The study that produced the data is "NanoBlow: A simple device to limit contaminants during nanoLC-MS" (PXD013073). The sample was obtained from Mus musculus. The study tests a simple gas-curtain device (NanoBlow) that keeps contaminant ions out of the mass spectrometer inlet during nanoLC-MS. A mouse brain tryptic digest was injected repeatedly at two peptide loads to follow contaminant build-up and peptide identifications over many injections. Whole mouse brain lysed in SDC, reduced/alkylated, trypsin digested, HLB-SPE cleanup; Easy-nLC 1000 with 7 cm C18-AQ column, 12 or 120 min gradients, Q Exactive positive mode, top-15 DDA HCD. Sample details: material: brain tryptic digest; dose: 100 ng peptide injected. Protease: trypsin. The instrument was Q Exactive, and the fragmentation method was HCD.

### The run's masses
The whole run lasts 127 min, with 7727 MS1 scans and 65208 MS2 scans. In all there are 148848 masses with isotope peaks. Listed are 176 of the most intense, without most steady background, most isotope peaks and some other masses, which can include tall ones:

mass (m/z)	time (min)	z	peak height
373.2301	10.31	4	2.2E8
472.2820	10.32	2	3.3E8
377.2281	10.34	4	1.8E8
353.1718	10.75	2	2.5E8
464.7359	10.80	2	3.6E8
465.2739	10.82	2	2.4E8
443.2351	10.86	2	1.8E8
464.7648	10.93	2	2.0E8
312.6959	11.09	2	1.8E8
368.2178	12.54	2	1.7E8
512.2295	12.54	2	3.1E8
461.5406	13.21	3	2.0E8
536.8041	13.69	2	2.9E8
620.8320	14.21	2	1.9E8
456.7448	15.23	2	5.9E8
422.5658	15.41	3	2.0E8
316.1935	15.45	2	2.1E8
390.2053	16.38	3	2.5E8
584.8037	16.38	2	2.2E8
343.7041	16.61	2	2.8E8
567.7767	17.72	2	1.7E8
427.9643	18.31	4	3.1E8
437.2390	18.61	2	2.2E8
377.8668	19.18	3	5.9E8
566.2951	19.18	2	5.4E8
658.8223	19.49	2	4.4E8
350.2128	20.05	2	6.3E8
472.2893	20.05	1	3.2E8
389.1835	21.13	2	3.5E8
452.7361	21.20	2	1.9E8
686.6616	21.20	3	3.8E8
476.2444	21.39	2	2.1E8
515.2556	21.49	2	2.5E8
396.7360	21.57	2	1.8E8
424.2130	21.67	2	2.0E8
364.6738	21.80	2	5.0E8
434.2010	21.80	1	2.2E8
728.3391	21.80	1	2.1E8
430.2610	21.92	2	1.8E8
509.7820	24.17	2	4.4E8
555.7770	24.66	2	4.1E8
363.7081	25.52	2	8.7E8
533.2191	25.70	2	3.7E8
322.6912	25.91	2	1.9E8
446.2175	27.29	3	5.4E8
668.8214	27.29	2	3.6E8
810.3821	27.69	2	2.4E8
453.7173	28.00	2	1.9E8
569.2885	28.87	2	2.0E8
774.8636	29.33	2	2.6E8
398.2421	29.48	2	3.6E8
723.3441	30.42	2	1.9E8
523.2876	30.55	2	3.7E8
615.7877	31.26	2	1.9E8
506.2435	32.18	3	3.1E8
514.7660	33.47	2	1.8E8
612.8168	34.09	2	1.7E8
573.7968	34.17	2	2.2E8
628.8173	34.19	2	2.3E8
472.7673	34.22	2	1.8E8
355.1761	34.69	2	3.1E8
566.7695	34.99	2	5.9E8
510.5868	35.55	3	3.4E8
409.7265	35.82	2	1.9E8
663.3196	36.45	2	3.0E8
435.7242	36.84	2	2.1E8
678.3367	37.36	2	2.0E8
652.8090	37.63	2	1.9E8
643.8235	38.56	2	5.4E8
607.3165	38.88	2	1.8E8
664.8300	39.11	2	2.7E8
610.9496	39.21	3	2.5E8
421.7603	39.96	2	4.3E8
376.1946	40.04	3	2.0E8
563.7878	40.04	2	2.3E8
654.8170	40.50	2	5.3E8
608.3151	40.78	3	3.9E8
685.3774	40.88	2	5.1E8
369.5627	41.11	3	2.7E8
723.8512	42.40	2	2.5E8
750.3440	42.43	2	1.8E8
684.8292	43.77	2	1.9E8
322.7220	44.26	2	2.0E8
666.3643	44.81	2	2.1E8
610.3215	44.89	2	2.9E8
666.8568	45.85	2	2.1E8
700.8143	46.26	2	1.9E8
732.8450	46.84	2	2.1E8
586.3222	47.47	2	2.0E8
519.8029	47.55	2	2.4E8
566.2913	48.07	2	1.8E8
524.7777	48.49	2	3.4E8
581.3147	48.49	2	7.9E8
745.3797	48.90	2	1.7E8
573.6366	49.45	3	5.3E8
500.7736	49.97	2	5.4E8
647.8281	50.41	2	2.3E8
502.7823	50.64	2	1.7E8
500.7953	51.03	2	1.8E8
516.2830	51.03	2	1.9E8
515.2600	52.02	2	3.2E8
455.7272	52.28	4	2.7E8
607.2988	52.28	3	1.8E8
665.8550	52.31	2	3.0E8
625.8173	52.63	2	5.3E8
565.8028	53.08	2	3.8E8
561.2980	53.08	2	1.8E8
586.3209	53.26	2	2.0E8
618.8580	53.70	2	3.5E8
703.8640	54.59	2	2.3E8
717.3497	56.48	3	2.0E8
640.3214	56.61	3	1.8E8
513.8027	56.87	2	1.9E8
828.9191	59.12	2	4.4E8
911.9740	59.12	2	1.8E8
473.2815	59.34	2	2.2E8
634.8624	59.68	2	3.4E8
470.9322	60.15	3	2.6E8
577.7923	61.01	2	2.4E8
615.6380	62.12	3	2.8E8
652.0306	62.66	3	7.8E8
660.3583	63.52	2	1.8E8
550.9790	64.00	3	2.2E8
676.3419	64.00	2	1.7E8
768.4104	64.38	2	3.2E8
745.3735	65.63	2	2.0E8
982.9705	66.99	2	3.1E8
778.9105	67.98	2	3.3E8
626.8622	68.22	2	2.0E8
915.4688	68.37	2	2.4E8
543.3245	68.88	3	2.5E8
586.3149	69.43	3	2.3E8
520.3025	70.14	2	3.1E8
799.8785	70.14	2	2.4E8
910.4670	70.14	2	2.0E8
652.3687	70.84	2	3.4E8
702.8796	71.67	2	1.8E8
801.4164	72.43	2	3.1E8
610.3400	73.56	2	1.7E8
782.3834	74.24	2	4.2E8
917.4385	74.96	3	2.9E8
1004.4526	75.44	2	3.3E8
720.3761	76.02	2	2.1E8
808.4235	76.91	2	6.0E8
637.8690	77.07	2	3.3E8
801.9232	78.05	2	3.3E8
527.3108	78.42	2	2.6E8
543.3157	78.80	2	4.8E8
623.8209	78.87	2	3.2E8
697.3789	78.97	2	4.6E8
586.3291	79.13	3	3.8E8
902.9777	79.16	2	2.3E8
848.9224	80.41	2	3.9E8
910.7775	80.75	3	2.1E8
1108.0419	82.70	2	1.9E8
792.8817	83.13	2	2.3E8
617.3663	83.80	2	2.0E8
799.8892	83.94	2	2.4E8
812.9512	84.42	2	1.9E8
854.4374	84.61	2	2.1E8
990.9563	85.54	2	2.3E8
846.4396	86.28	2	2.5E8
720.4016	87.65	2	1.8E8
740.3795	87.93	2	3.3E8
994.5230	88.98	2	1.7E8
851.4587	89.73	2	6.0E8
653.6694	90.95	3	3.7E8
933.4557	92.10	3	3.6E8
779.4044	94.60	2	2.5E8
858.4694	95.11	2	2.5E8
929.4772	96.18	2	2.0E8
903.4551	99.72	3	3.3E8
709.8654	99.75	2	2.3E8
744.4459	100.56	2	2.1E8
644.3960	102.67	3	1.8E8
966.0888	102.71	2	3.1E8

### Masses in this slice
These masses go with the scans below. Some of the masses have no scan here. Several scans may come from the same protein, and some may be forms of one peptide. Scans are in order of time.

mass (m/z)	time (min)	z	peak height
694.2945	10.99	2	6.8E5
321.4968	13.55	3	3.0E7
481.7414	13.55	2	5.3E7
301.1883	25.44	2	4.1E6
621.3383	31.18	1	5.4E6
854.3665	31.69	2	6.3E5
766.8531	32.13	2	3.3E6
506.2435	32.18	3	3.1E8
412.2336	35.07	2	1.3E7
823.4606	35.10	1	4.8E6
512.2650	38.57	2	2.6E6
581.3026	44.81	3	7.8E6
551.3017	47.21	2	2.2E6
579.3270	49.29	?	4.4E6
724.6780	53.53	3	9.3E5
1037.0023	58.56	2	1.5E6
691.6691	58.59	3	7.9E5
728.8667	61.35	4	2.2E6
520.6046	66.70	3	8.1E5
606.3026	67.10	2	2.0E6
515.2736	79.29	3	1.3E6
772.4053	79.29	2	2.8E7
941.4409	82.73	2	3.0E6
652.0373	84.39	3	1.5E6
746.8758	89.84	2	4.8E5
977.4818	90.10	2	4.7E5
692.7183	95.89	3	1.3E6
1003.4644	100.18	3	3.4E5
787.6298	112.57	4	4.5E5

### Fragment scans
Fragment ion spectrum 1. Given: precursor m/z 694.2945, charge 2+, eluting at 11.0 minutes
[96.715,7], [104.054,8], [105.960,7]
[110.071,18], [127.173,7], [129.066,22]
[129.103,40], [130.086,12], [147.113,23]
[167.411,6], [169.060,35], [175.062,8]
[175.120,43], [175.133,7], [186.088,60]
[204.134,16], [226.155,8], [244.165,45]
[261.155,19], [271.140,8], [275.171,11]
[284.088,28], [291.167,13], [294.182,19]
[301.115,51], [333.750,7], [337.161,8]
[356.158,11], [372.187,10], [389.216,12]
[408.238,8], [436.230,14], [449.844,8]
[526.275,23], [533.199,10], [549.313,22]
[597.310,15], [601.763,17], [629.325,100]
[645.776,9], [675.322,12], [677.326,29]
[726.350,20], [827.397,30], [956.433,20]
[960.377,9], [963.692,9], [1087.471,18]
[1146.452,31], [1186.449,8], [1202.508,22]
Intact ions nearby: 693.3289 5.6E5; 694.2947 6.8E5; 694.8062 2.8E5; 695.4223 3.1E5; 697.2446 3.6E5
Ranked matches:
  GQDMETEAHQNK (0.90)
Source protein: Transmembrane emp24 domain-containing protein 2 (Tmed2, Q9R0Q3)
Annotation: 104.054 Imm-M | 110.071 Imm-H | 129.103 y1-H2O | 130.086 y1-NH3 | 147.113 y1 | 169.060 b2-NH3 | 186.088 b2 | 261.155 y2 | 284.088 b3-NH3 | 301.115 b3 | 337.161 int AHQ | 372.187 y3-NH3 | 389.216 y3 | 526.275 y4 | 597.310 y5 | 601.763 y10 2+ | 726.350 y6 | 827.397 y7 | 956.433 y8 | 1087.471 y9 | 1202.508 y10

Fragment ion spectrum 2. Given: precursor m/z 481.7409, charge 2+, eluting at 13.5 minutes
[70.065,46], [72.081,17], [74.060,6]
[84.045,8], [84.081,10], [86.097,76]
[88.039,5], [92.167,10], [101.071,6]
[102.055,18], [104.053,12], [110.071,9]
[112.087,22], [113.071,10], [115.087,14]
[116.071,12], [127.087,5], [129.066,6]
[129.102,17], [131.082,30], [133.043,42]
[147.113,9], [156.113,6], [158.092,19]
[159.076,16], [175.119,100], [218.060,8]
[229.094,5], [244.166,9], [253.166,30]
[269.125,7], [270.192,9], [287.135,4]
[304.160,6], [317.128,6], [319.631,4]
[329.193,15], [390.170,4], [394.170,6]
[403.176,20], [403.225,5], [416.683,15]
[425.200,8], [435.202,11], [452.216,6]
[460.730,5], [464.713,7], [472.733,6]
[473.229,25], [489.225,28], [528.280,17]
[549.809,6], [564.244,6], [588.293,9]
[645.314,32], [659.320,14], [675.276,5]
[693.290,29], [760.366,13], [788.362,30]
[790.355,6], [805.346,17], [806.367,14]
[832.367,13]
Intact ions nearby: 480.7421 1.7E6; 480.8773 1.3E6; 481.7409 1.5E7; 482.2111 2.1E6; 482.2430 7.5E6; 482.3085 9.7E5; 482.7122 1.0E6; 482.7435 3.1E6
Ranked matches:
  LREEMER (0.99)
Source protein: Dynamin-1 (Dnm1, P39053) (or a close relative)
Annotation: 84.045 Imm-E-H2O | 86.097 Imm-L/I | 102.055 Imm-E | 104.053 Imm-M | 112.087 Imm-R-NH3 | 158.092 y1-NH3 | 175.119 y1 | 253.166 b2-NH3 | 270.192 b2 | 287.135 y2-NH3 | 304.160 y2 | 416.683 y6-NH3 2+ | 425.200 y6 2+ | 435.202 y3 | 472.733 prec-H2O 2+ | 473.229 prec-NH3 2+ | 528.280 b4 | 564.244 y4 | 659.320 b5 | 675.276 y5-H2O | 693.290 y5 | 760.366 a6 | 788.362 b6 | 832.367 y6-NH3

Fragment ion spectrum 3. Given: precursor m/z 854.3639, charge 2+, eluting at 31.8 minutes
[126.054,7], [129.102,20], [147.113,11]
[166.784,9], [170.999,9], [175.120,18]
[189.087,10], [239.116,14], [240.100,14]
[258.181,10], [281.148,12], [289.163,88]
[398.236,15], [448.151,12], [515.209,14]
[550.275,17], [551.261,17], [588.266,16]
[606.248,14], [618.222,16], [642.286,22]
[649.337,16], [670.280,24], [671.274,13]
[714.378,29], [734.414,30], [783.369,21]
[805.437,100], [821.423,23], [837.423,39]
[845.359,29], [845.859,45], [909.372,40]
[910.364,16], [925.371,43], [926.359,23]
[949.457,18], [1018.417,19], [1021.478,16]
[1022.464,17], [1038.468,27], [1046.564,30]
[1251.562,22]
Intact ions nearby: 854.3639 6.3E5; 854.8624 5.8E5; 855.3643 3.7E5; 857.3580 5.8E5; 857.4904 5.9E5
Ranked matches: no peptide assigned

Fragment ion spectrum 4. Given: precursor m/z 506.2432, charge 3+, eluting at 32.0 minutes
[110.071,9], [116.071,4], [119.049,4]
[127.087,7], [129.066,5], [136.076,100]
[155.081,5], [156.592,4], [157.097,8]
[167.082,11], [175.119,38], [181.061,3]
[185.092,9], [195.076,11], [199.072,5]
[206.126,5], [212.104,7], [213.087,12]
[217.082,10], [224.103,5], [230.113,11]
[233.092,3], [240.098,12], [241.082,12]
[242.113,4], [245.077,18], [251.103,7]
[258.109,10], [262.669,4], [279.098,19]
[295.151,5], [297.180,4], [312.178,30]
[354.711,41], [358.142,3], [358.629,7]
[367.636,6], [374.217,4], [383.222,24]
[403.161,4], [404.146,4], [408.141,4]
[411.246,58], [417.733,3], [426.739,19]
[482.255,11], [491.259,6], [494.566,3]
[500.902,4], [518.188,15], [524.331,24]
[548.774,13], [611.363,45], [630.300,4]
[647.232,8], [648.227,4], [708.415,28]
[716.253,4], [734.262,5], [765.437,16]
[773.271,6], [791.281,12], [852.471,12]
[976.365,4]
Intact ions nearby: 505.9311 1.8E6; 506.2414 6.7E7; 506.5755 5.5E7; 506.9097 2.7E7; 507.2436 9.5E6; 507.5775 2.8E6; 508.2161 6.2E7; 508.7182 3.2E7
Ranked matches:
  QEYDESGPSIVHR (0.99)
Source protein: Actin, cytoplasmic 2 (Actg1, P63260) (or a close relative)
Annotation: 110.071 Imm-H | 127.087 int GP-CO | 136.076 Imm-Y | 155.081 int GP | 156.592 y2 2+ | 157.097 int PS-CO | 167.082 int PS-H2O | 175.119 y1 | 185.092 int PS | 199.072 int ES-H2O | 206.126 y3 2+ | 217.082 int ES | 224.103 int SGP-H2O | 230.113 a2 | 240.098 b2-H2O | 241.082 b2-NH3 | 242.113 int SGP | 245.077 int DE | 251.103 int YD-CO | 258.109 b2 | 262.669 y4 2+ | 279.098 int YD | 295.151 y2-NH3 | 297.180 y5-H2O 2+ | 312.178 y2 | 354.711 y6 2+ | 374.217 y7-H2O 2+ | 383.222 y7 2+ | 403.161 b3-H2O | 404.146 b3-NH3 | 408.141 int EYD | 411.246 y3 | 417.733 y8-H2O 2+ | 426.739 y8 2+ | 482.255 y9-H2O 2+ | 491.259 y9 2+ | 518.188 b4-H2O | 524.331 y4 | 548.774 y10 2+ | 611.363 y5 | 630.300 y11 2+ | 647.232 b5-H2O | 708.415 y6 | 734.262 b6-H2O | 765.437 y7 | 791.281 b7-H2O | 852.471 y8

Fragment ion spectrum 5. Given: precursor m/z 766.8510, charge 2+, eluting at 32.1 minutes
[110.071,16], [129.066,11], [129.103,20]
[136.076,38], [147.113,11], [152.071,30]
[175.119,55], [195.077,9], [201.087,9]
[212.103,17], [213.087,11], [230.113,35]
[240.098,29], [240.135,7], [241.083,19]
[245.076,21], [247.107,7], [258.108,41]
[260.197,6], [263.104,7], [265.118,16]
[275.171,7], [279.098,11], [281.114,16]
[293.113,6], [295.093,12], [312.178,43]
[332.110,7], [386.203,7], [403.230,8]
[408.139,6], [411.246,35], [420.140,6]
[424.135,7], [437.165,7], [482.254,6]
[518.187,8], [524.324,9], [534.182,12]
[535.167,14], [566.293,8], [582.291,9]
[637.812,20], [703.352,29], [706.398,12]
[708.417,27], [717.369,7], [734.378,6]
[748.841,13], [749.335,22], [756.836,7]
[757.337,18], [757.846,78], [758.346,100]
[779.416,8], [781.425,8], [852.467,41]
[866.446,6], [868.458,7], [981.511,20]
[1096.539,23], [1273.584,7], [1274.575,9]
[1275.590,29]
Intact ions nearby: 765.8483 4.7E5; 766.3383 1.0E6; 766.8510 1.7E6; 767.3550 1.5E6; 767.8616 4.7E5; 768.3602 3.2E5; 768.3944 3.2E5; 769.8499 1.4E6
Ranked matches: no reliable match

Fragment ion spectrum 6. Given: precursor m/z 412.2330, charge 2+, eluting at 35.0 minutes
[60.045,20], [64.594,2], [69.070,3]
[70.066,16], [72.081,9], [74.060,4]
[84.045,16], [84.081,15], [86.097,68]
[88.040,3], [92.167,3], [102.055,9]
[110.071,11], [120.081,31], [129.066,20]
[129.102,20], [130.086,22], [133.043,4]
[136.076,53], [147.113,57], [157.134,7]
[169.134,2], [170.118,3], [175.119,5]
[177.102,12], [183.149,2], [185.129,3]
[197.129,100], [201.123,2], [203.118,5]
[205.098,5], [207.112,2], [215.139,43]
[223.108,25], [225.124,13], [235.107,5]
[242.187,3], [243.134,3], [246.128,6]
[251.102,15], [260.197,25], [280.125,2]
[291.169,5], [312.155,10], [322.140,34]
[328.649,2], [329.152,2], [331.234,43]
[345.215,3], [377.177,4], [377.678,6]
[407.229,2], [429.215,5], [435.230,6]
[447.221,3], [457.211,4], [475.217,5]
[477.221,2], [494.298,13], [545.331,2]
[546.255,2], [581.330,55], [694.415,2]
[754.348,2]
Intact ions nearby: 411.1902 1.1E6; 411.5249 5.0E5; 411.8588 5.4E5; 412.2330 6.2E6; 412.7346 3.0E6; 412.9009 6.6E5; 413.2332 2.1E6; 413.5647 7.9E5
Ranked matches:
  EISYAIK (0.98)
Source protein: Dynamin-1 (Dnm1, P39053) (or a close relative)
Annotation: 60.045 Imm-S | 84.045 Imm-E-H2O | 84.081 Imm-K-NH3 | 86.097 Imm-L/I | 102.055 a1 | 129.102 y1-H2O | 130.086 y1-NH3 | 136.076 Imm-Y | 147.113 y1 | 157.134 int AI-CO | 185.129 int AI | 201.123 int IS | 207.112 int YA-CO | 215.139 a2 | 223.108 int SY-CO | 225.124 b2-H2O | 235.107 int YA | 242.187 y2-H2O | 243.134 b2 | 251.102 int SY | 260.197 y2 | 291.169 y5 2+ | 312.155 b3-H2O | 322.140 int SYA | 331.234 y3 | 475.217 b4-H2O | 494.298 y4 | 546.255 b5-H2O | 581.330 y5 | 694.415 y6

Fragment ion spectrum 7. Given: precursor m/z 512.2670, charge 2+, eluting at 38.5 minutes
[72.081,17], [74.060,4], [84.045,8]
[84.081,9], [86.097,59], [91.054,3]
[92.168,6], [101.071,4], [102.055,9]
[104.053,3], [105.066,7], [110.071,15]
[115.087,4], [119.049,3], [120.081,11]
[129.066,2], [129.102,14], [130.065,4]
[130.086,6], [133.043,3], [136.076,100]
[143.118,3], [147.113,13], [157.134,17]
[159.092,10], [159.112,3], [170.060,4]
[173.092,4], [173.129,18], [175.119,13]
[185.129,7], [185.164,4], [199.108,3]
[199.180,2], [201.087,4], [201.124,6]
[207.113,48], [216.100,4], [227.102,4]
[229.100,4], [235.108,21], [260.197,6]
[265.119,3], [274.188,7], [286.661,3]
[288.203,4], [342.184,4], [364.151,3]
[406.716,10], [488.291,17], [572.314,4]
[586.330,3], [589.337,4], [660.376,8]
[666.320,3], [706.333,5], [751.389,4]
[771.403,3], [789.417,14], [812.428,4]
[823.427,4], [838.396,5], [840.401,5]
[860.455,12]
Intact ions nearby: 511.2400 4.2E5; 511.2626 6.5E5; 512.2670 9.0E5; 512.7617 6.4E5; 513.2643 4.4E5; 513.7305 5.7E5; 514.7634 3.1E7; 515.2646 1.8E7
Ranked matches:
  YAEATPMLK (0.99)
Source protein: CYFIP-related Rac1 interactor B (Cyrib, Q921M7) (or a close relative)
Annotation: 74.060 Imm-T | 84.045 Imm-E-H2O | 84.081 Imm-K-NH3 | 86.097 Imm-L/I | 102.055 Imm-E | 104.053 Imm-M | 129.102 y1-H2O | 130.086 y1-NH3 | 136.076 Imm-Y | 147.113 y1 | 173.092 int AT | 199.108 int TP | 201.087 int AE | 207.113 a2 | 229.100 int PM | 235.108 b2 | 260.197 y2 | 286.661 y5-NH3 2+ | 342.184 int PML | 364.151 b3 | 488.291 y4 | 572.314 y5-NH3 | 589.337 y5 | 660.376 y6 | 771.403 y7-H2O | 789.417 y7 | 860.455 y8

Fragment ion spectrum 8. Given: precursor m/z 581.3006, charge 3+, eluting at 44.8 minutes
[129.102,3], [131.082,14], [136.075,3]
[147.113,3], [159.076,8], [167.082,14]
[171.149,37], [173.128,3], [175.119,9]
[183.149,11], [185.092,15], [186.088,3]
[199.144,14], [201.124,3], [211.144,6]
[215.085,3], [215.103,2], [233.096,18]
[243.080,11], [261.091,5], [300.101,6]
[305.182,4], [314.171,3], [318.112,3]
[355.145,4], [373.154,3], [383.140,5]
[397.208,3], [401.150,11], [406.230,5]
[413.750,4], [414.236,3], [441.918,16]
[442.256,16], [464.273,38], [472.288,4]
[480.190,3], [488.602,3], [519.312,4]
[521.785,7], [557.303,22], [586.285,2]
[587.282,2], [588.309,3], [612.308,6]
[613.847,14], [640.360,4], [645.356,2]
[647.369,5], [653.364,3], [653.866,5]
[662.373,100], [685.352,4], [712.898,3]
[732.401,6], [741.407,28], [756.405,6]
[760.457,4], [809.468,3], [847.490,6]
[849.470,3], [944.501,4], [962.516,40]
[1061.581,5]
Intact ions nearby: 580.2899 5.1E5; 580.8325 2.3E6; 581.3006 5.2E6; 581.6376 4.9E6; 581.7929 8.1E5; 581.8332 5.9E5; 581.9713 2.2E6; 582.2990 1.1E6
Ranked matches:
  EMGTPLADTPTRPVTR (0.99)
Source protein: Dihydropyrimidinase-related protein 5 (Dpysl5, Q9EQF6)
Annotation: 131.082 int GT-CO | 159.076 int GT | 173.128 int VT-CO | 175.119 y1 | 183.149 int PL-CO | 201.124 int VT | 211.144 int PL | 233.096 a2 | 243.080 b2-H2O | 261.091 b2 | 300.101 b3-H2O | 318.112 b3 | 397.208 int PLAD | 401.150 b4-H2O | 413.750 y7 2+ | 464.273 y8 2+ | 472.288 y4 | 521.785 y9 2+ | 557.303 y10 2+ | 613.847 y11 2+ | 653.364 y12-H2O 2+ | 653.866 y12-NH3 2+ | 662.373 y12 2+ | 712.898 y13 2+ | 732.401 y14-H2O 2+ | 741.407 y14 2+ | 809.468 y7-NH3

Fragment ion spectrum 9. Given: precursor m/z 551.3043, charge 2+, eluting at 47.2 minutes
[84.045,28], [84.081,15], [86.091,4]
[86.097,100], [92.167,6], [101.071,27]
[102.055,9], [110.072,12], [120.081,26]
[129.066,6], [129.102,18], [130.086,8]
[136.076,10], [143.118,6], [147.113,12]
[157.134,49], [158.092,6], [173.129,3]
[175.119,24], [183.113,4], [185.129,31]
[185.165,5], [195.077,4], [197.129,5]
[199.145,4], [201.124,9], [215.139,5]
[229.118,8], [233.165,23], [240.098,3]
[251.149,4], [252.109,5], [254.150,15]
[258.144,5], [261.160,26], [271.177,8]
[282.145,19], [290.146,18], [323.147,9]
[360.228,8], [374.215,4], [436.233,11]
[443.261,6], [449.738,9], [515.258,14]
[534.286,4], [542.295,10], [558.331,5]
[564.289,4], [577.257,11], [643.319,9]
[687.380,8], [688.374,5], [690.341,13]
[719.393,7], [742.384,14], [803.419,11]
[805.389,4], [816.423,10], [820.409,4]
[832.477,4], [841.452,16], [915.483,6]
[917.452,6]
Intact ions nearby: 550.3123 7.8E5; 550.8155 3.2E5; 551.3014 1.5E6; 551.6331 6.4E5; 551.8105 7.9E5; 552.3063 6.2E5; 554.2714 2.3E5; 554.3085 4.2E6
Ranked matches:
  FLVVQPQDR (0.99)
Source protein: Phosphorylase b kinase gamma catalytic chain, skeletal muscle/heart isoform (Phkg1, P07934)
Annotation: 84.045 Imm-Q-NH3 | 86.097 Imm-L/I | 101.071 Imm-Q | 120.081 Imm-F | 158.092 y1-NH3 | 175.119 y1 | 233.165 a2 | 261.160 b2 | 290.146 y2 | 360.228 b3 | 515.258 y4 | 643.319 y5 | 742.384 y6 | 841.452 y7

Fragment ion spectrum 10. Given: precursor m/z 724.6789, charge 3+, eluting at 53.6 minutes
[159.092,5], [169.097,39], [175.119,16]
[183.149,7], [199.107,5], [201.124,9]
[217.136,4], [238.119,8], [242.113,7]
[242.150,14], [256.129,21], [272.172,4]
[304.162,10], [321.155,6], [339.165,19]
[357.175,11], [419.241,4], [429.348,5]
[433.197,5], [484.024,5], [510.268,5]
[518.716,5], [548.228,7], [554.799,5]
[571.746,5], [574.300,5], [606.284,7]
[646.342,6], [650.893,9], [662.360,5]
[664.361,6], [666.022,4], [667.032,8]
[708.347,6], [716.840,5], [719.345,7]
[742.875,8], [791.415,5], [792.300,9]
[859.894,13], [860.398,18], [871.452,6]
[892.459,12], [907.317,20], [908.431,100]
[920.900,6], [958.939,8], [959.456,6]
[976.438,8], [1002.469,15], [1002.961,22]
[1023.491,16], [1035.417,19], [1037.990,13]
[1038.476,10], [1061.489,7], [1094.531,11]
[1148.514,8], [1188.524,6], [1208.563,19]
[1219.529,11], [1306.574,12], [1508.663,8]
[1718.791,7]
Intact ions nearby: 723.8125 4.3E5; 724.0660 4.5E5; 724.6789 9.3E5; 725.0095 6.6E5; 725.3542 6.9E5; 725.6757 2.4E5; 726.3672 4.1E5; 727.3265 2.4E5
Ranked matches:
  PASTPPIMASAIKDEDDEER (0.99)
Source protein: SRC kinase signaling inhibitor 1 (Srcin1, Q9QWI6)
Annotation: 169.097 b2 | 175.119 y1 | 199.107 int TP | 238.119 b3-H2O | 256.129 b3 | 304.162 y2 | 339.165 b4-H2O | 357.175 b4 | 433.197 y3 | 548.228 y4 | 664.361 b7 | 792.300 y6 | 859.894 y15 2+ | 860.398 y15 2+ isotope | 907.317 y7 | 908.431 y16 2+ | 958.939 y17 2+ | 1002.469 y18 2+ | 1035.417 y8 | 1037.990 y19 2+ | 1148.514 y9 | 1219.529 y10 | 1306.574 y11 | 1508.663 y13 | 1718.791 y15

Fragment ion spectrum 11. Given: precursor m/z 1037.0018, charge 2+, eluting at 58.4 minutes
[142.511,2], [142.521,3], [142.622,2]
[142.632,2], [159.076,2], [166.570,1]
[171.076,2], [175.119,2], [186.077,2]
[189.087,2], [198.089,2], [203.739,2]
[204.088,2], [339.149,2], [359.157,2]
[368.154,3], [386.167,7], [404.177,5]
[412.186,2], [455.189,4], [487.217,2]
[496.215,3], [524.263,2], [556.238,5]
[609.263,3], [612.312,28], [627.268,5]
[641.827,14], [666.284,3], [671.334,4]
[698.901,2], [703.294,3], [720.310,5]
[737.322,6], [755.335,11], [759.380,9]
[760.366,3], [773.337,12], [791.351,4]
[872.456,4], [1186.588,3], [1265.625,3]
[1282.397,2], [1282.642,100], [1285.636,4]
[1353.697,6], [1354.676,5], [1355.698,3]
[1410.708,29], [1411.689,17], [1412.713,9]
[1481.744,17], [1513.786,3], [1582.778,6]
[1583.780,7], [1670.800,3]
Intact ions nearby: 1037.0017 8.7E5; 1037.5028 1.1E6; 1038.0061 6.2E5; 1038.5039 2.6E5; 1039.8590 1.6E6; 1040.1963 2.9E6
Ranked matches:
  STGSASTAGAPPSELFPGPGER (0.99)
Source protein: SRC kinase signaling inhibitor 1 (Srcin1, Q9QWI6)
Annotation: 159.076 int TG | 171.076 b2-H2O | 175.119 y1 | 189.087 b2 | 386.167 b5-H2O | 404.177 b5 | 612.312 y6 | 641.827 y12 2+ | 720.310 b9 | 759.380 y7 | 773.337 b10-H2O | 791.351 b10 | 872.456 y8 | 1265.625 y12-NH3 | 1282.642 y12 | 1353.697 y13 | 1410.708 y14 | 1481.744 y15 | 1582.778 y16 | 1583.780 y16 isotope

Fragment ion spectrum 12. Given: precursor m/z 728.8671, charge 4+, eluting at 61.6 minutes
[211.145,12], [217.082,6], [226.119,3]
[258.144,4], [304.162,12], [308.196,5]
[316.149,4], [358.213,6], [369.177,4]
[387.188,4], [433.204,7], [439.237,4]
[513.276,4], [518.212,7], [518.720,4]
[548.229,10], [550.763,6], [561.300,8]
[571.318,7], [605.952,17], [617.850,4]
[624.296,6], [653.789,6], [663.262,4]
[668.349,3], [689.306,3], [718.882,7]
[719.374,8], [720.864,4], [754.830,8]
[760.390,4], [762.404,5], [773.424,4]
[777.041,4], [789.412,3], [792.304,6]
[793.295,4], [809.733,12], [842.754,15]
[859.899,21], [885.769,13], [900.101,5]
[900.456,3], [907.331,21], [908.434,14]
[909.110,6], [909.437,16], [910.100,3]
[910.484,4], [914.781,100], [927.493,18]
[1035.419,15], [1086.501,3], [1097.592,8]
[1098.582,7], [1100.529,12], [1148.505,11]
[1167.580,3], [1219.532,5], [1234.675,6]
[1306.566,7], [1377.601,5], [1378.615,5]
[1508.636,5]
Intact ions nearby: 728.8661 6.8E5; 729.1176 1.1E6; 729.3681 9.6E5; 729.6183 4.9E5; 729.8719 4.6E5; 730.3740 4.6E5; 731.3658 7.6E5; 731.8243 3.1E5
Compared with scan 10, this peptide measures about 740.42 Da heavier. Shared peaks include that scan's y7, y8, y9, y10, y11, y13, y15 2+ and y16 2+. Moved by the same mass: scan 10's b4 to 1097.592 (b11 here).
Ranked matches:
  AVSEVVRPASTPPIMASAIKDEDDEER (0.99)
Source protein: SRC kinase signaling inhibitor 1 (Srcin1, Q9QWI6)
Annotation: 211.145 int PI | 217.082 int SE | 258.144 b3 | 304.162 y2 | 308.196 int PPI | 316.149 int VSE | 369.177 b4-H2O | 387.188 b4 | 433.204 y3 | 439.237 int PPIM | 518.212 y8 2+ | 548.229 y4 | 605.952 y16 3+ | 653.789 y11 2+ | 663.262 y5 | 689.306 y12 2+ | 754.830 y13 2+ | 792.304 y6 | 809.733 y22 3+ | 842.754 y23 3+ | 859.899 y15 2+ | 885.769 y24 3+ | 907.331 y7 | 908.434 y16 2+ | 914.781 y25 3+ | 1035.419 y8 | 1086.501 y20 2+ | 1097.592 b11 | 1148.505 y9 | 1219.532 y10 | 1306.566 y11 | 1377.601 y12 | 1378.615 y12 isotope | 1508.636 y13

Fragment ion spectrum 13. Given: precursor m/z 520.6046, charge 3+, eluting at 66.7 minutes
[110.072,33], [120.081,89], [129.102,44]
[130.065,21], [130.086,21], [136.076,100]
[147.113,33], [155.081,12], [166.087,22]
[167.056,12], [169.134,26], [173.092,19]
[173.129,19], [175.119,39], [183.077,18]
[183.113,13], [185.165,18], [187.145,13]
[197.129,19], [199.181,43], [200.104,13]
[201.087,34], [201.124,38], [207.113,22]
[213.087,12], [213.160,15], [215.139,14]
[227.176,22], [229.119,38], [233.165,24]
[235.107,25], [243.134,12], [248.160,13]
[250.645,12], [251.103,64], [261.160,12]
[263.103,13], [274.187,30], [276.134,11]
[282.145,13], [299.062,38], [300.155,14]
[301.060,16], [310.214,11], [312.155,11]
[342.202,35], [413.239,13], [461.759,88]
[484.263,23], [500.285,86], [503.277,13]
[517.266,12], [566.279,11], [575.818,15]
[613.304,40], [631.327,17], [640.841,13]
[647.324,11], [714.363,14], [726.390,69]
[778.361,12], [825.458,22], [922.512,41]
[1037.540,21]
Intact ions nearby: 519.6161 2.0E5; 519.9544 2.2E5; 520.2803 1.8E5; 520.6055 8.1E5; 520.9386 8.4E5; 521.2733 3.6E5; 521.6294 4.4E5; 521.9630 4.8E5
Ranked matches:
  LDLIAQQM[+15.9949]MPEVR (0.80)
  LDLIAQQMM[+15.9949]PEVR (0.20)
Too few site-determining ions to place the modification firmly.
Source protein: V-type proton ATPase subunit E 1 (Atp6v1e1, P50518)
Annotation under the best match: 175.119 y1 | 201.124 a2 | 229.119 b2 | 250.645 y4 2+ | 274.187 y2 | 342.202 b3 | 413.239 int DLIA | 500.285 y4 | 631.327 y5 | 714.363 y6-CH4SO | 778.361 y6

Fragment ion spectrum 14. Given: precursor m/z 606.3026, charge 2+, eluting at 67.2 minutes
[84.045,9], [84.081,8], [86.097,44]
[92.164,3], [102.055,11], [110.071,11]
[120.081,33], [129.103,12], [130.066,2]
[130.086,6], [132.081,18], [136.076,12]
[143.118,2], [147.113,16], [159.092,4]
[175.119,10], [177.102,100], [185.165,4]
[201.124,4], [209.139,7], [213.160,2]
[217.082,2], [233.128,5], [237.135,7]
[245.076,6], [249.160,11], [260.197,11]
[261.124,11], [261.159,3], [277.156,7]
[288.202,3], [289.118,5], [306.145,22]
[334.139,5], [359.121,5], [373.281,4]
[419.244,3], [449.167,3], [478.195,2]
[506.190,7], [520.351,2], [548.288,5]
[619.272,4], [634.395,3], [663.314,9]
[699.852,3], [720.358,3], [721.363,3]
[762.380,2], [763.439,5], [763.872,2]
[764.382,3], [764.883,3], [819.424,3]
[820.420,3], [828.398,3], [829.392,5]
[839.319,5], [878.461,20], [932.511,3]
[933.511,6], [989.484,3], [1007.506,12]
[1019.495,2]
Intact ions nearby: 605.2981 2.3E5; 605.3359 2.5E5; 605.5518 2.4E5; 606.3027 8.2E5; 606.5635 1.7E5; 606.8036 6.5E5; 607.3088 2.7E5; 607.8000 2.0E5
Ranked matches:
  DAFDNELIFK (0.90)
Source protein: Uridine-cytidine kinase 2 (Uck2, Q99PM9)
Annotation: 84.045 Imm-E-H2O | 84.081 Imm-K-NH3 | 86.097 Imm-L/I | 102.055 Imm-E | 120.081 Imm-F | 129.103 y1-H2O | 130.086 y1-NH3 | 147.113 y1 | 277.156 y2-NH3 | 306.145 a3 | 334.139 b3 | 359.121 int DNE | 449.167 b4 | 506.190 int FDNE | 520.351 y4 | 763.439 y6 | 878.461 y7

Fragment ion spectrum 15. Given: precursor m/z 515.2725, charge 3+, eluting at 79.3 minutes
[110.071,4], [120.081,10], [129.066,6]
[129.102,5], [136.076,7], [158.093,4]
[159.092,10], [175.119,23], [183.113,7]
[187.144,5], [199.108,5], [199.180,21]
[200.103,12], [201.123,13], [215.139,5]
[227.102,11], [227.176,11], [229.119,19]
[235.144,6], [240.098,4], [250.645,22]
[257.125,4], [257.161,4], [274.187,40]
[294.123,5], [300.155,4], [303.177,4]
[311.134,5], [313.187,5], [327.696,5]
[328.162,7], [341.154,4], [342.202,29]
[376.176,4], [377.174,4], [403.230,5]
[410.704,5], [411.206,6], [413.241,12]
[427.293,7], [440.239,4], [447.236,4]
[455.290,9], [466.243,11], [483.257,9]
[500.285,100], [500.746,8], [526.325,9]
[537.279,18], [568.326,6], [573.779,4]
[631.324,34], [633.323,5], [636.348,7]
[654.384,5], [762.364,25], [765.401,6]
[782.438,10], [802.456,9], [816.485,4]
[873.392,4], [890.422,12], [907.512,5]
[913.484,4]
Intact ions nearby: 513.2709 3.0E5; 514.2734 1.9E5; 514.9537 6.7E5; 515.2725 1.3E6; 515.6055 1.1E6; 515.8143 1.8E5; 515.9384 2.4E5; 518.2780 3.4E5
Ranked matches:
  LDLIAQQMMPEVR (0.99)
Source protein: V-type proton ATPase subunit E 1 (Atp6v1e1, P50518)
Annotation: 158.093 y1-NH3 | 175.119 y1 | 199.108 int PE-CO | 199.180 int LI-CO | 200.103 int AQ | 201.123 a2 | 227.102 int PE | 227.176 int LI | 229.119 b2 | 250.645 y4 2+ | 257.125 int QQ | 257.161 y2-NH3 | 274.187 y2 | 313.187 int IAQ | 328.162 int AQQ | 342.202 b3 | 403.230 y3 | 413.241 int DLIA | 427.293 a4 | 455.290 b4 | 483.257 y4-NH3 | 500.285 y4 | 500.746 y8-H2O 2+ | 526.325 b5 | 631.324 y5 | 654.384 b6 | 762.364 y6 | 782.438 b7 | 873.392 y7-NH3 | 890.422 y7 | 913.484 b8

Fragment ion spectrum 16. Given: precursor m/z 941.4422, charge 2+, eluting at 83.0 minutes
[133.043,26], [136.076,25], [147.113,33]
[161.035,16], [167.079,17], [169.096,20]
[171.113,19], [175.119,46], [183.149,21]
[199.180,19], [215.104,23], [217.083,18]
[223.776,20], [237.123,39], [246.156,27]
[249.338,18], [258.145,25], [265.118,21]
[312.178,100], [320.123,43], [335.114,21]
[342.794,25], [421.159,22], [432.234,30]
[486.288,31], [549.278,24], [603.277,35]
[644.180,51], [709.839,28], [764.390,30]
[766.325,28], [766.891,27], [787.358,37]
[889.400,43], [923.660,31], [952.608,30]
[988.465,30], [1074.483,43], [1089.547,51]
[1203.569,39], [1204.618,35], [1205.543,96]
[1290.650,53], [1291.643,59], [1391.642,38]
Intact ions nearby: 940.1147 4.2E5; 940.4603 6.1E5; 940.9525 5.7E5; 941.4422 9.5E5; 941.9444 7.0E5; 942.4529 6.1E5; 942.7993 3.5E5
Ranked matches: no peptide assigned

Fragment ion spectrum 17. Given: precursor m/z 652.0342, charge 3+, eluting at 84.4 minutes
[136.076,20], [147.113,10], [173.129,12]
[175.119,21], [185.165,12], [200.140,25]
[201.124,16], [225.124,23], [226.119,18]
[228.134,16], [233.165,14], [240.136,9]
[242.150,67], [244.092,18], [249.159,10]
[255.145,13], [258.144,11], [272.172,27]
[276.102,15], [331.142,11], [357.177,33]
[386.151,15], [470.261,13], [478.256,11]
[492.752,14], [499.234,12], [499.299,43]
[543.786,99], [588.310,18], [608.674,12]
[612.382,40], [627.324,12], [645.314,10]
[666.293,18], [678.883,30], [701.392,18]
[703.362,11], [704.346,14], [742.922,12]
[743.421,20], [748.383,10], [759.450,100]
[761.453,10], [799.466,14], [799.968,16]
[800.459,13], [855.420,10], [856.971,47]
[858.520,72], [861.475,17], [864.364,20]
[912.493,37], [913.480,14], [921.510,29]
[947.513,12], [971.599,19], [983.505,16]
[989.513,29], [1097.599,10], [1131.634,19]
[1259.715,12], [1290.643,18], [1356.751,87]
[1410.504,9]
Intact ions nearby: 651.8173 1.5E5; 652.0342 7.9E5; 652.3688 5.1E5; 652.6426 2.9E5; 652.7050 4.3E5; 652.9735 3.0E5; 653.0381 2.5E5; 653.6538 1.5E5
Ranked matches:
  IQDLKPQC[+57.0215]IVFLNIPR (0.99)
Source protein: Diacylglycerol kinase zeta (Dgkz, Q80UP3)
Annotation: 175.119 y1 | 200.140 int LN-CO | 225.124 b2-NH3 | 226.119 int PQ | 228.134 int LN | 242.150 b2 | 244.092 int QD | 255.145 y2-NH3 | 272.172 y2 | 357.177 b3 | 386.151 int PQC[+57.0215] | 470.261 b4 | 499.234 int PQC[+57.0215]I | 499.299 y4 | 612.382 y5 | 678.883 y11 2+ | 742.922 y12 2+ | 743.421 y12 2+ isotope | 759.450 y6 | 799.466 y13 2+ | 799.968 y13 2+ isotope | 856.971 y14 2+ | 858.520 y7 | 912.493 y15-NH3 2+ | 971.599 y8 | 983.505 b8 | 1131.634 y9 | 1356.751 y11

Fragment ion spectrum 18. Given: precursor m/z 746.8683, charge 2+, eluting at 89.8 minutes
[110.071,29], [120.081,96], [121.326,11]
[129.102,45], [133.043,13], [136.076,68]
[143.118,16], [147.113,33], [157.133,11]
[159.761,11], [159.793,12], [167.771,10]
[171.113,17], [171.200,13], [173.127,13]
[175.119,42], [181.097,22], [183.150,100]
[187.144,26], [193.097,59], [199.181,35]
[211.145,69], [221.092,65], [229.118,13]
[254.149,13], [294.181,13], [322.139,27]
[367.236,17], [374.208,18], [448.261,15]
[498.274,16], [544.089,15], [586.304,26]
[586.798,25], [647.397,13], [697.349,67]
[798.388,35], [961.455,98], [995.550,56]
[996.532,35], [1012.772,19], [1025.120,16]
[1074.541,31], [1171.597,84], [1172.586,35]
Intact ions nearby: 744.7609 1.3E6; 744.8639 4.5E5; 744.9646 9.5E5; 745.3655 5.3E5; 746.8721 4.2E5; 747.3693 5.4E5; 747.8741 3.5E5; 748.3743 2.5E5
Ranked matches:
  GYTPIYTPFFMR (0.99)
Source protein: Serine--tRNA ligase, cytoplasmic (Sars1, P26638)
Annotation: 120.081 Imm-F | 136.076 Imm-Y | 175.119 y1 | 183.150 int PI-CO | 193.097 a2 | 211.145 int PI | 221.092 b2 | 322.139 b3 | 374.208 int PIY | 586.304 y9 2+ | 697.349 y5 | 798.388 y6 | 961.455 y7 | 1074.541 y8 | 1171.597 y9

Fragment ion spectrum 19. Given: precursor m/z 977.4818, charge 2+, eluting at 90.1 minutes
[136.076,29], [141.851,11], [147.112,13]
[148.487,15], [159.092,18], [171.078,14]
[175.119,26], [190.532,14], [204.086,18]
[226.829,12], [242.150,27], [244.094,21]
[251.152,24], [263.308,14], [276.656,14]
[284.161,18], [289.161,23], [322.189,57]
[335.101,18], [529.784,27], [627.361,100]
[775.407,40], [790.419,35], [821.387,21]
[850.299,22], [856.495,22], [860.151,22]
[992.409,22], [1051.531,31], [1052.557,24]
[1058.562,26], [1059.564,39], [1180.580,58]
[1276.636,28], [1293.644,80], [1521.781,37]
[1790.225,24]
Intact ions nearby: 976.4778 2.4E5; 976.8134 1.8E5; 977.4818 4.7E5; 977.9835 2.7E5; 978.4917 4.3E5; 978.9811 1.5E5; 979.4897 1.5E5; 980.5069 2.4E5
Ranked matches:
  SSC[+57.0215]VNILENFYPLQGGR (0.99)
Source protein: ABC-type oligopeptide transporter ABCB9 (Abcb9, Q9JJ59)
Annotation: 136.076 Imm-Y | 175.119 y1 | 242.150 int LQ | 244.094 int EN | 289.161 y3 | 335.101 b3 | 627.361 y6 | 790.419 y7 | 1051.531 y9 | 1180.580 y10 | 1276.636 y11-NH3 | 1293.644 y11

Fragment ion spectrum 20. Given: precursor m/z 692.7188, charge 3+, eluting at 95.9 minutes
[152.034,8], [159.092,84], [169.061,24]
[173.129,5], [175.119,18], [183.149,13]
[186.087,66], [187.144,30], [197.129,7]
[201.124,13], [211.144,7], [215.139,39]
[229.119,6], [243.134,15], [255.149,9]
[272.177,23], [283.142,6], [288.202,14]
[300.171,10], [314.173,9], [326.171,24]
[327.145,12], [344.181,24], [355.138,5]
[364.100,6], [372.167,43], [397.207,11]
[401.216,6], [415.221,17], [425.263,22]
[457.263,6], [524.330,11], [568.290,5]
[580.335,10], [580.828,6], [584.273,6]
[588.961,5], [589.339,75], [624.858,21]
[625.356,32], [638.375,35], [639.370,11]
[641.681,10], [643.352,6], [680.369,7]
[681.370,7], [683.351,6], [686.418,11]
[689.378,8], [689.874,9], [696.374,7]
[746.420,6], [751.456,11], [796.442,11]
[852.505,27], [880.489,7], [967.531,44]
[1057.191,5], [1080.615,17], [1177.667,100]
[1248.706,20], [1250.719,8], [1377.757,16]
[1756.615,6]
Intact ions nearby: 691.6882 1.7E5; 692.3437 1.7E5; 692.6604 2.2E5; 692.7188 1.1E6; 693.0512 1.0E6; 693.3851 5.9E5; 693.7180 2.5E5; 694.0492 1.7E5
Ranked matches:
  GQWLTLEAPLDTINVHLR (0.99)
Source protein: Lysosomal alpha-glucosidase (Gaa, P70699)
Annotation: 159.092 Imm-W | 169.061 b2-NH3 | 175.119 y1 | 183.149 int PL-CO | 186.087 b2 | 187.144 int LT-CO | 197.129 int LT-H2O | 201.124 int LD-CO | 211.144 int PL | 215.139 int LT | 229.119 int LD | 243.134 int LE | 272.177 int WL-CO | 288.202 y2 | 300.171 int WL | 314.173 int LEA | 326.171 int PLD | 344.181 int TLE | 355.138 b3-NH3 | 372.167 b3 | 397.207 int APLD | 401.216 int WLT | 415.221 int TLEA | 425.263 y3 | 457.263 int LTLE | 524.330 y4 | 568.290 b5-H2O | 580.335 y10-H2O 2+ | 580.828 y10-NH3 2+ | 589.339 y10 2+ | 624.858 y11 2+ | 638.375 y5 | 680.369 y12-H2O 2+ | 681.370 b6-H2O | 689.378 y12 2+ | 689.874 y12 2+ isotope | 751.456 y6 | 796.442 y14 2+ | 852.505 y7 | 967.531 y8 | 1080.615 y9 | 1177.667 y10 | 1248.706 y11 | 1377.757 y12

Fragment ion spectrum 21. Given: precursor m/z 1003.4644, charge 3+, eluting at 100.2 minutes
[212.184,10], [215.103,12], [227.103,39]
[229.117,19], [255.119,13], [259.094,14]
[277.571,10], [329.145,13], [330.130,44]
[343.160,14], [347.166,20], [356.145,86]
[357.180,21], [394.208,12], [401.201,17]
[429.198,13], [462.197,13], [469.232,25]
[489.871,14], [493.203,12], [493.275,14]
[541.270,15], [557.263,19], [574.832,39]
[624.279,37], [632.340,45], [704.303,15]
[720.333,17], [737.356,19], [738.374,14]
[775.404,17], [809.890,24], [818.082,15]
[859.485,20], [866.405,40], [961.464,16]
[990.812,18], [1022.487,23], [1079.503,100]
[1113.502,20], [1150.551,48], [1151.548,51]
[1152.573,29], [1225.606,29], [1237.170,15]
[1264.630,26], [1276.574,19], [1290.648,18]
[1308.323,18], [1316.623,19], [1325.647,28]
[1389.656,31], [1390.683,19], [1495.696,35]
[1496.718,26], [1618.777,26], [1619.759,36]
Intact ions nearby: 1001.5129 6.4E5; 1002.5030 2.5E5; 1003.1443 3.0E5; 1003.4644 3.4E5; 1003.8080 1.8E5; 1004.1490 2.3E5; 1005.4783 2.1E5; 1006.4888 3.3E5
Ranked matches:
  DVDVQIDQEAYLPEEIAGGVEIYNGDR via the M+1 peak (0.40)
Source protein: V-type proton ATPase subunit E 1 (Atp6v1e1, P50518), if the peptide is right
Annotation: 215.103 b2 | 329.145 int QEA | 330.130 b3 | 343.160 int DVQ | 347.166 y3 | 356.145 int PEE | 357.180 int QID | 401.201 a4 | 429.198 b4 | 469.232 int LPEE | 557.263 b5 | 624.279 y5 | 720.333 y6-NH3 | 737.356 y6 | 809.890 y15 2+ | 866.405 y7 | 1022.487 y9 | 1079.503 y10 | 1113.502 b10 | 1150.551 y11 | 1151.548 y11 isotope | 1276.574 b11 | 1389.656 b12 | 1618.777 y15

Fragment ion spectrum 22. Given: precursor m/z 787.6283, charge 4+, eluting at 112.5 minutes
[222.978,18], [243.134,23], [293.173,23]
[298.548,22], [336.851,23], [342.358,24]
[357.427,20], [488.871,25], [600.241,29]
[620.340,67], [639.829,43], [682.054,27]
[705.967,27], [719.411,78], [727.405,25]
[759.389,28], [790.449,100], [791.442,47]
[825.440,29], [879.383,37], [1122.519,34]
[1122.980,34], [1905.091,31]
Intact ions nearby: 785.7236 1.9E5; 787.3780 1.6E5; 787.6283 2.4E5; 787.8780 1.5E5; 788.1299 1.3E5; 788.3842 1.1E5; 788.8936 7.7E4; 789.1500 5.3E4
Ranked matches:
  GQDM[+15.9949]ETEAHQN[+0.9840]KLEEMINELAVAMTAVK (0.20)
  GQ[+0.9840]DM[+15.9949]ETEAHQNKLEEMINELAVAMTAVK (0.10)
  GQDM[+15.9949]ETEAHQ[+0.9840]NKLEEMINELAVAMTAVK (0.10)
  GQDM[+15.9949]ETEAHQNKLEEMINELAVAMTAVK via the M+1 peak (0.10)
Source protein: Transmembrane emp24 domain-containing protein 2 (Tmed2, Q9R0Q3), if the peptide is right
Annotation under the best match: 243.134 int LE | 620.340 y6 | 705.967 b18 3+ | 719.411 y7 | 790.449 y8 | 879.383 b15 2+ | 1122.980 b19 2+

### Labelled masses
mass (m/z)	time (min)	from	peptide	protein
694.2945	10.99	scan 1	GQDMETEAHQNK	Tmed2
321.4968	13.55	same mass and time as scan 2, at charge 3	LREEMER	Dnm1 (or a close relative)
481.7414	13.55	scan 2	LREEMER	Dnm1 (or a close relative)
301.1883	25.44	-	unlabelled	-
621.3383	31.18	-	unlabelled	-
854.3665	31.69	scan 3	unlabelled	-
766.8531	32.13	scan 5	unlabelled	-
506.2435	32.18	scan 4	QEYDESGPSIVHR	Actg1 (or a close relative)
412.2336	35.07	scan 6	EISYAIK	Dnm1 (or a close relative)
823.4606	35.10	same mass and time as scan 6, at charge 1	EISYAIK	Dnm1 (or a close relative)
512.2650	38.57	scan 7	YAEATPMLK	Cyrib (or a close relative)
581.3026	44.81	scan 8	EMGTPLADTPTRPVTR	Dpysl5
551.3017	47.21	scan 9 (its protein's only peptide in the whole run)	FLVVQPQDR	Phkg1 (rests on one peptide)
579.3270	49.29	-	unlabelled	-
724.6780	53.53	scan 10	PASTPPIMASAIKDEDDEER	Srcin1
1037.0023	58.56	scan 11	STGSASTAGAPPSELFPGPGER	Srcin1
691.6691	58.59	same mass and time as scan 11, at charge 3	STGSASTAGAPPSELFPGPGER	Srcin1
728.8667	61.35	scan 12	AVSEVVRPASTPPIMASAIKDEDDEER	Srcin1
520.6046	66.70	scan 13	LDLIAQQM[+15.9949]MPEVR (site uncertain)	Atp6v1e1
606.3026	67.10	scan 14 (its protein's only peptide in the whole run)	DAFDNELIFK	Uck2 (rests on one peptide)
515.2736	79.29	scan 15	LDLIAQQMMPEVR	Atp6v1e1
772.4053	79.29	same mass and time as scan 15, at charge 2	LDLIAQQMMPEVR	Atp6v1e1
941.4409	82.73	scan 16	unlabelled	-
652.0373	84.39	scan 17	IQDLKPQC[+57.0215]IVFLNIPR	Dgkz
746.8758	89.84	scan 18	GYTPIYTPFFMR	Sars1
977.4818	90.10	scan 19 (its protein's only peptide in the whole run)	SSC[+57.0215]VNILENFYPLQGGR	Abcb9 (rests on one peptide)
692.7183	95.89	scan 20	GQWLTLEAPLDTINVHLR	Gaa
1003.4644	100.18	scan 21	DVDVQIDQEAYLPEEIAGGVEIYNGDR via the M+1 peak (only a guess)	Atp6v1e1, if the peptide is right
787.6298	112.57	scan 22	GQDM[+15.9949]ETEAHQN[+0.9840]KLEEMINELAVAMTAVK (only a guess)	Tmed2, if the peptide is right

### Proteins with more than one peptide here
- Scans 2 and 6: 2 peptides of Dynamin-1 (Dnm1, P39053). These scans cover residues 387-393 and 452-458 of its 867 residues. Each could also come from a close relative.
- Scans 10, 11 and 12: 3 peptides of SRC kinase signaling inhibitor 1 (Srcin1, Q9QWI6). These scans cover residues 595-616 and 1125-1151 of its 1250 residues.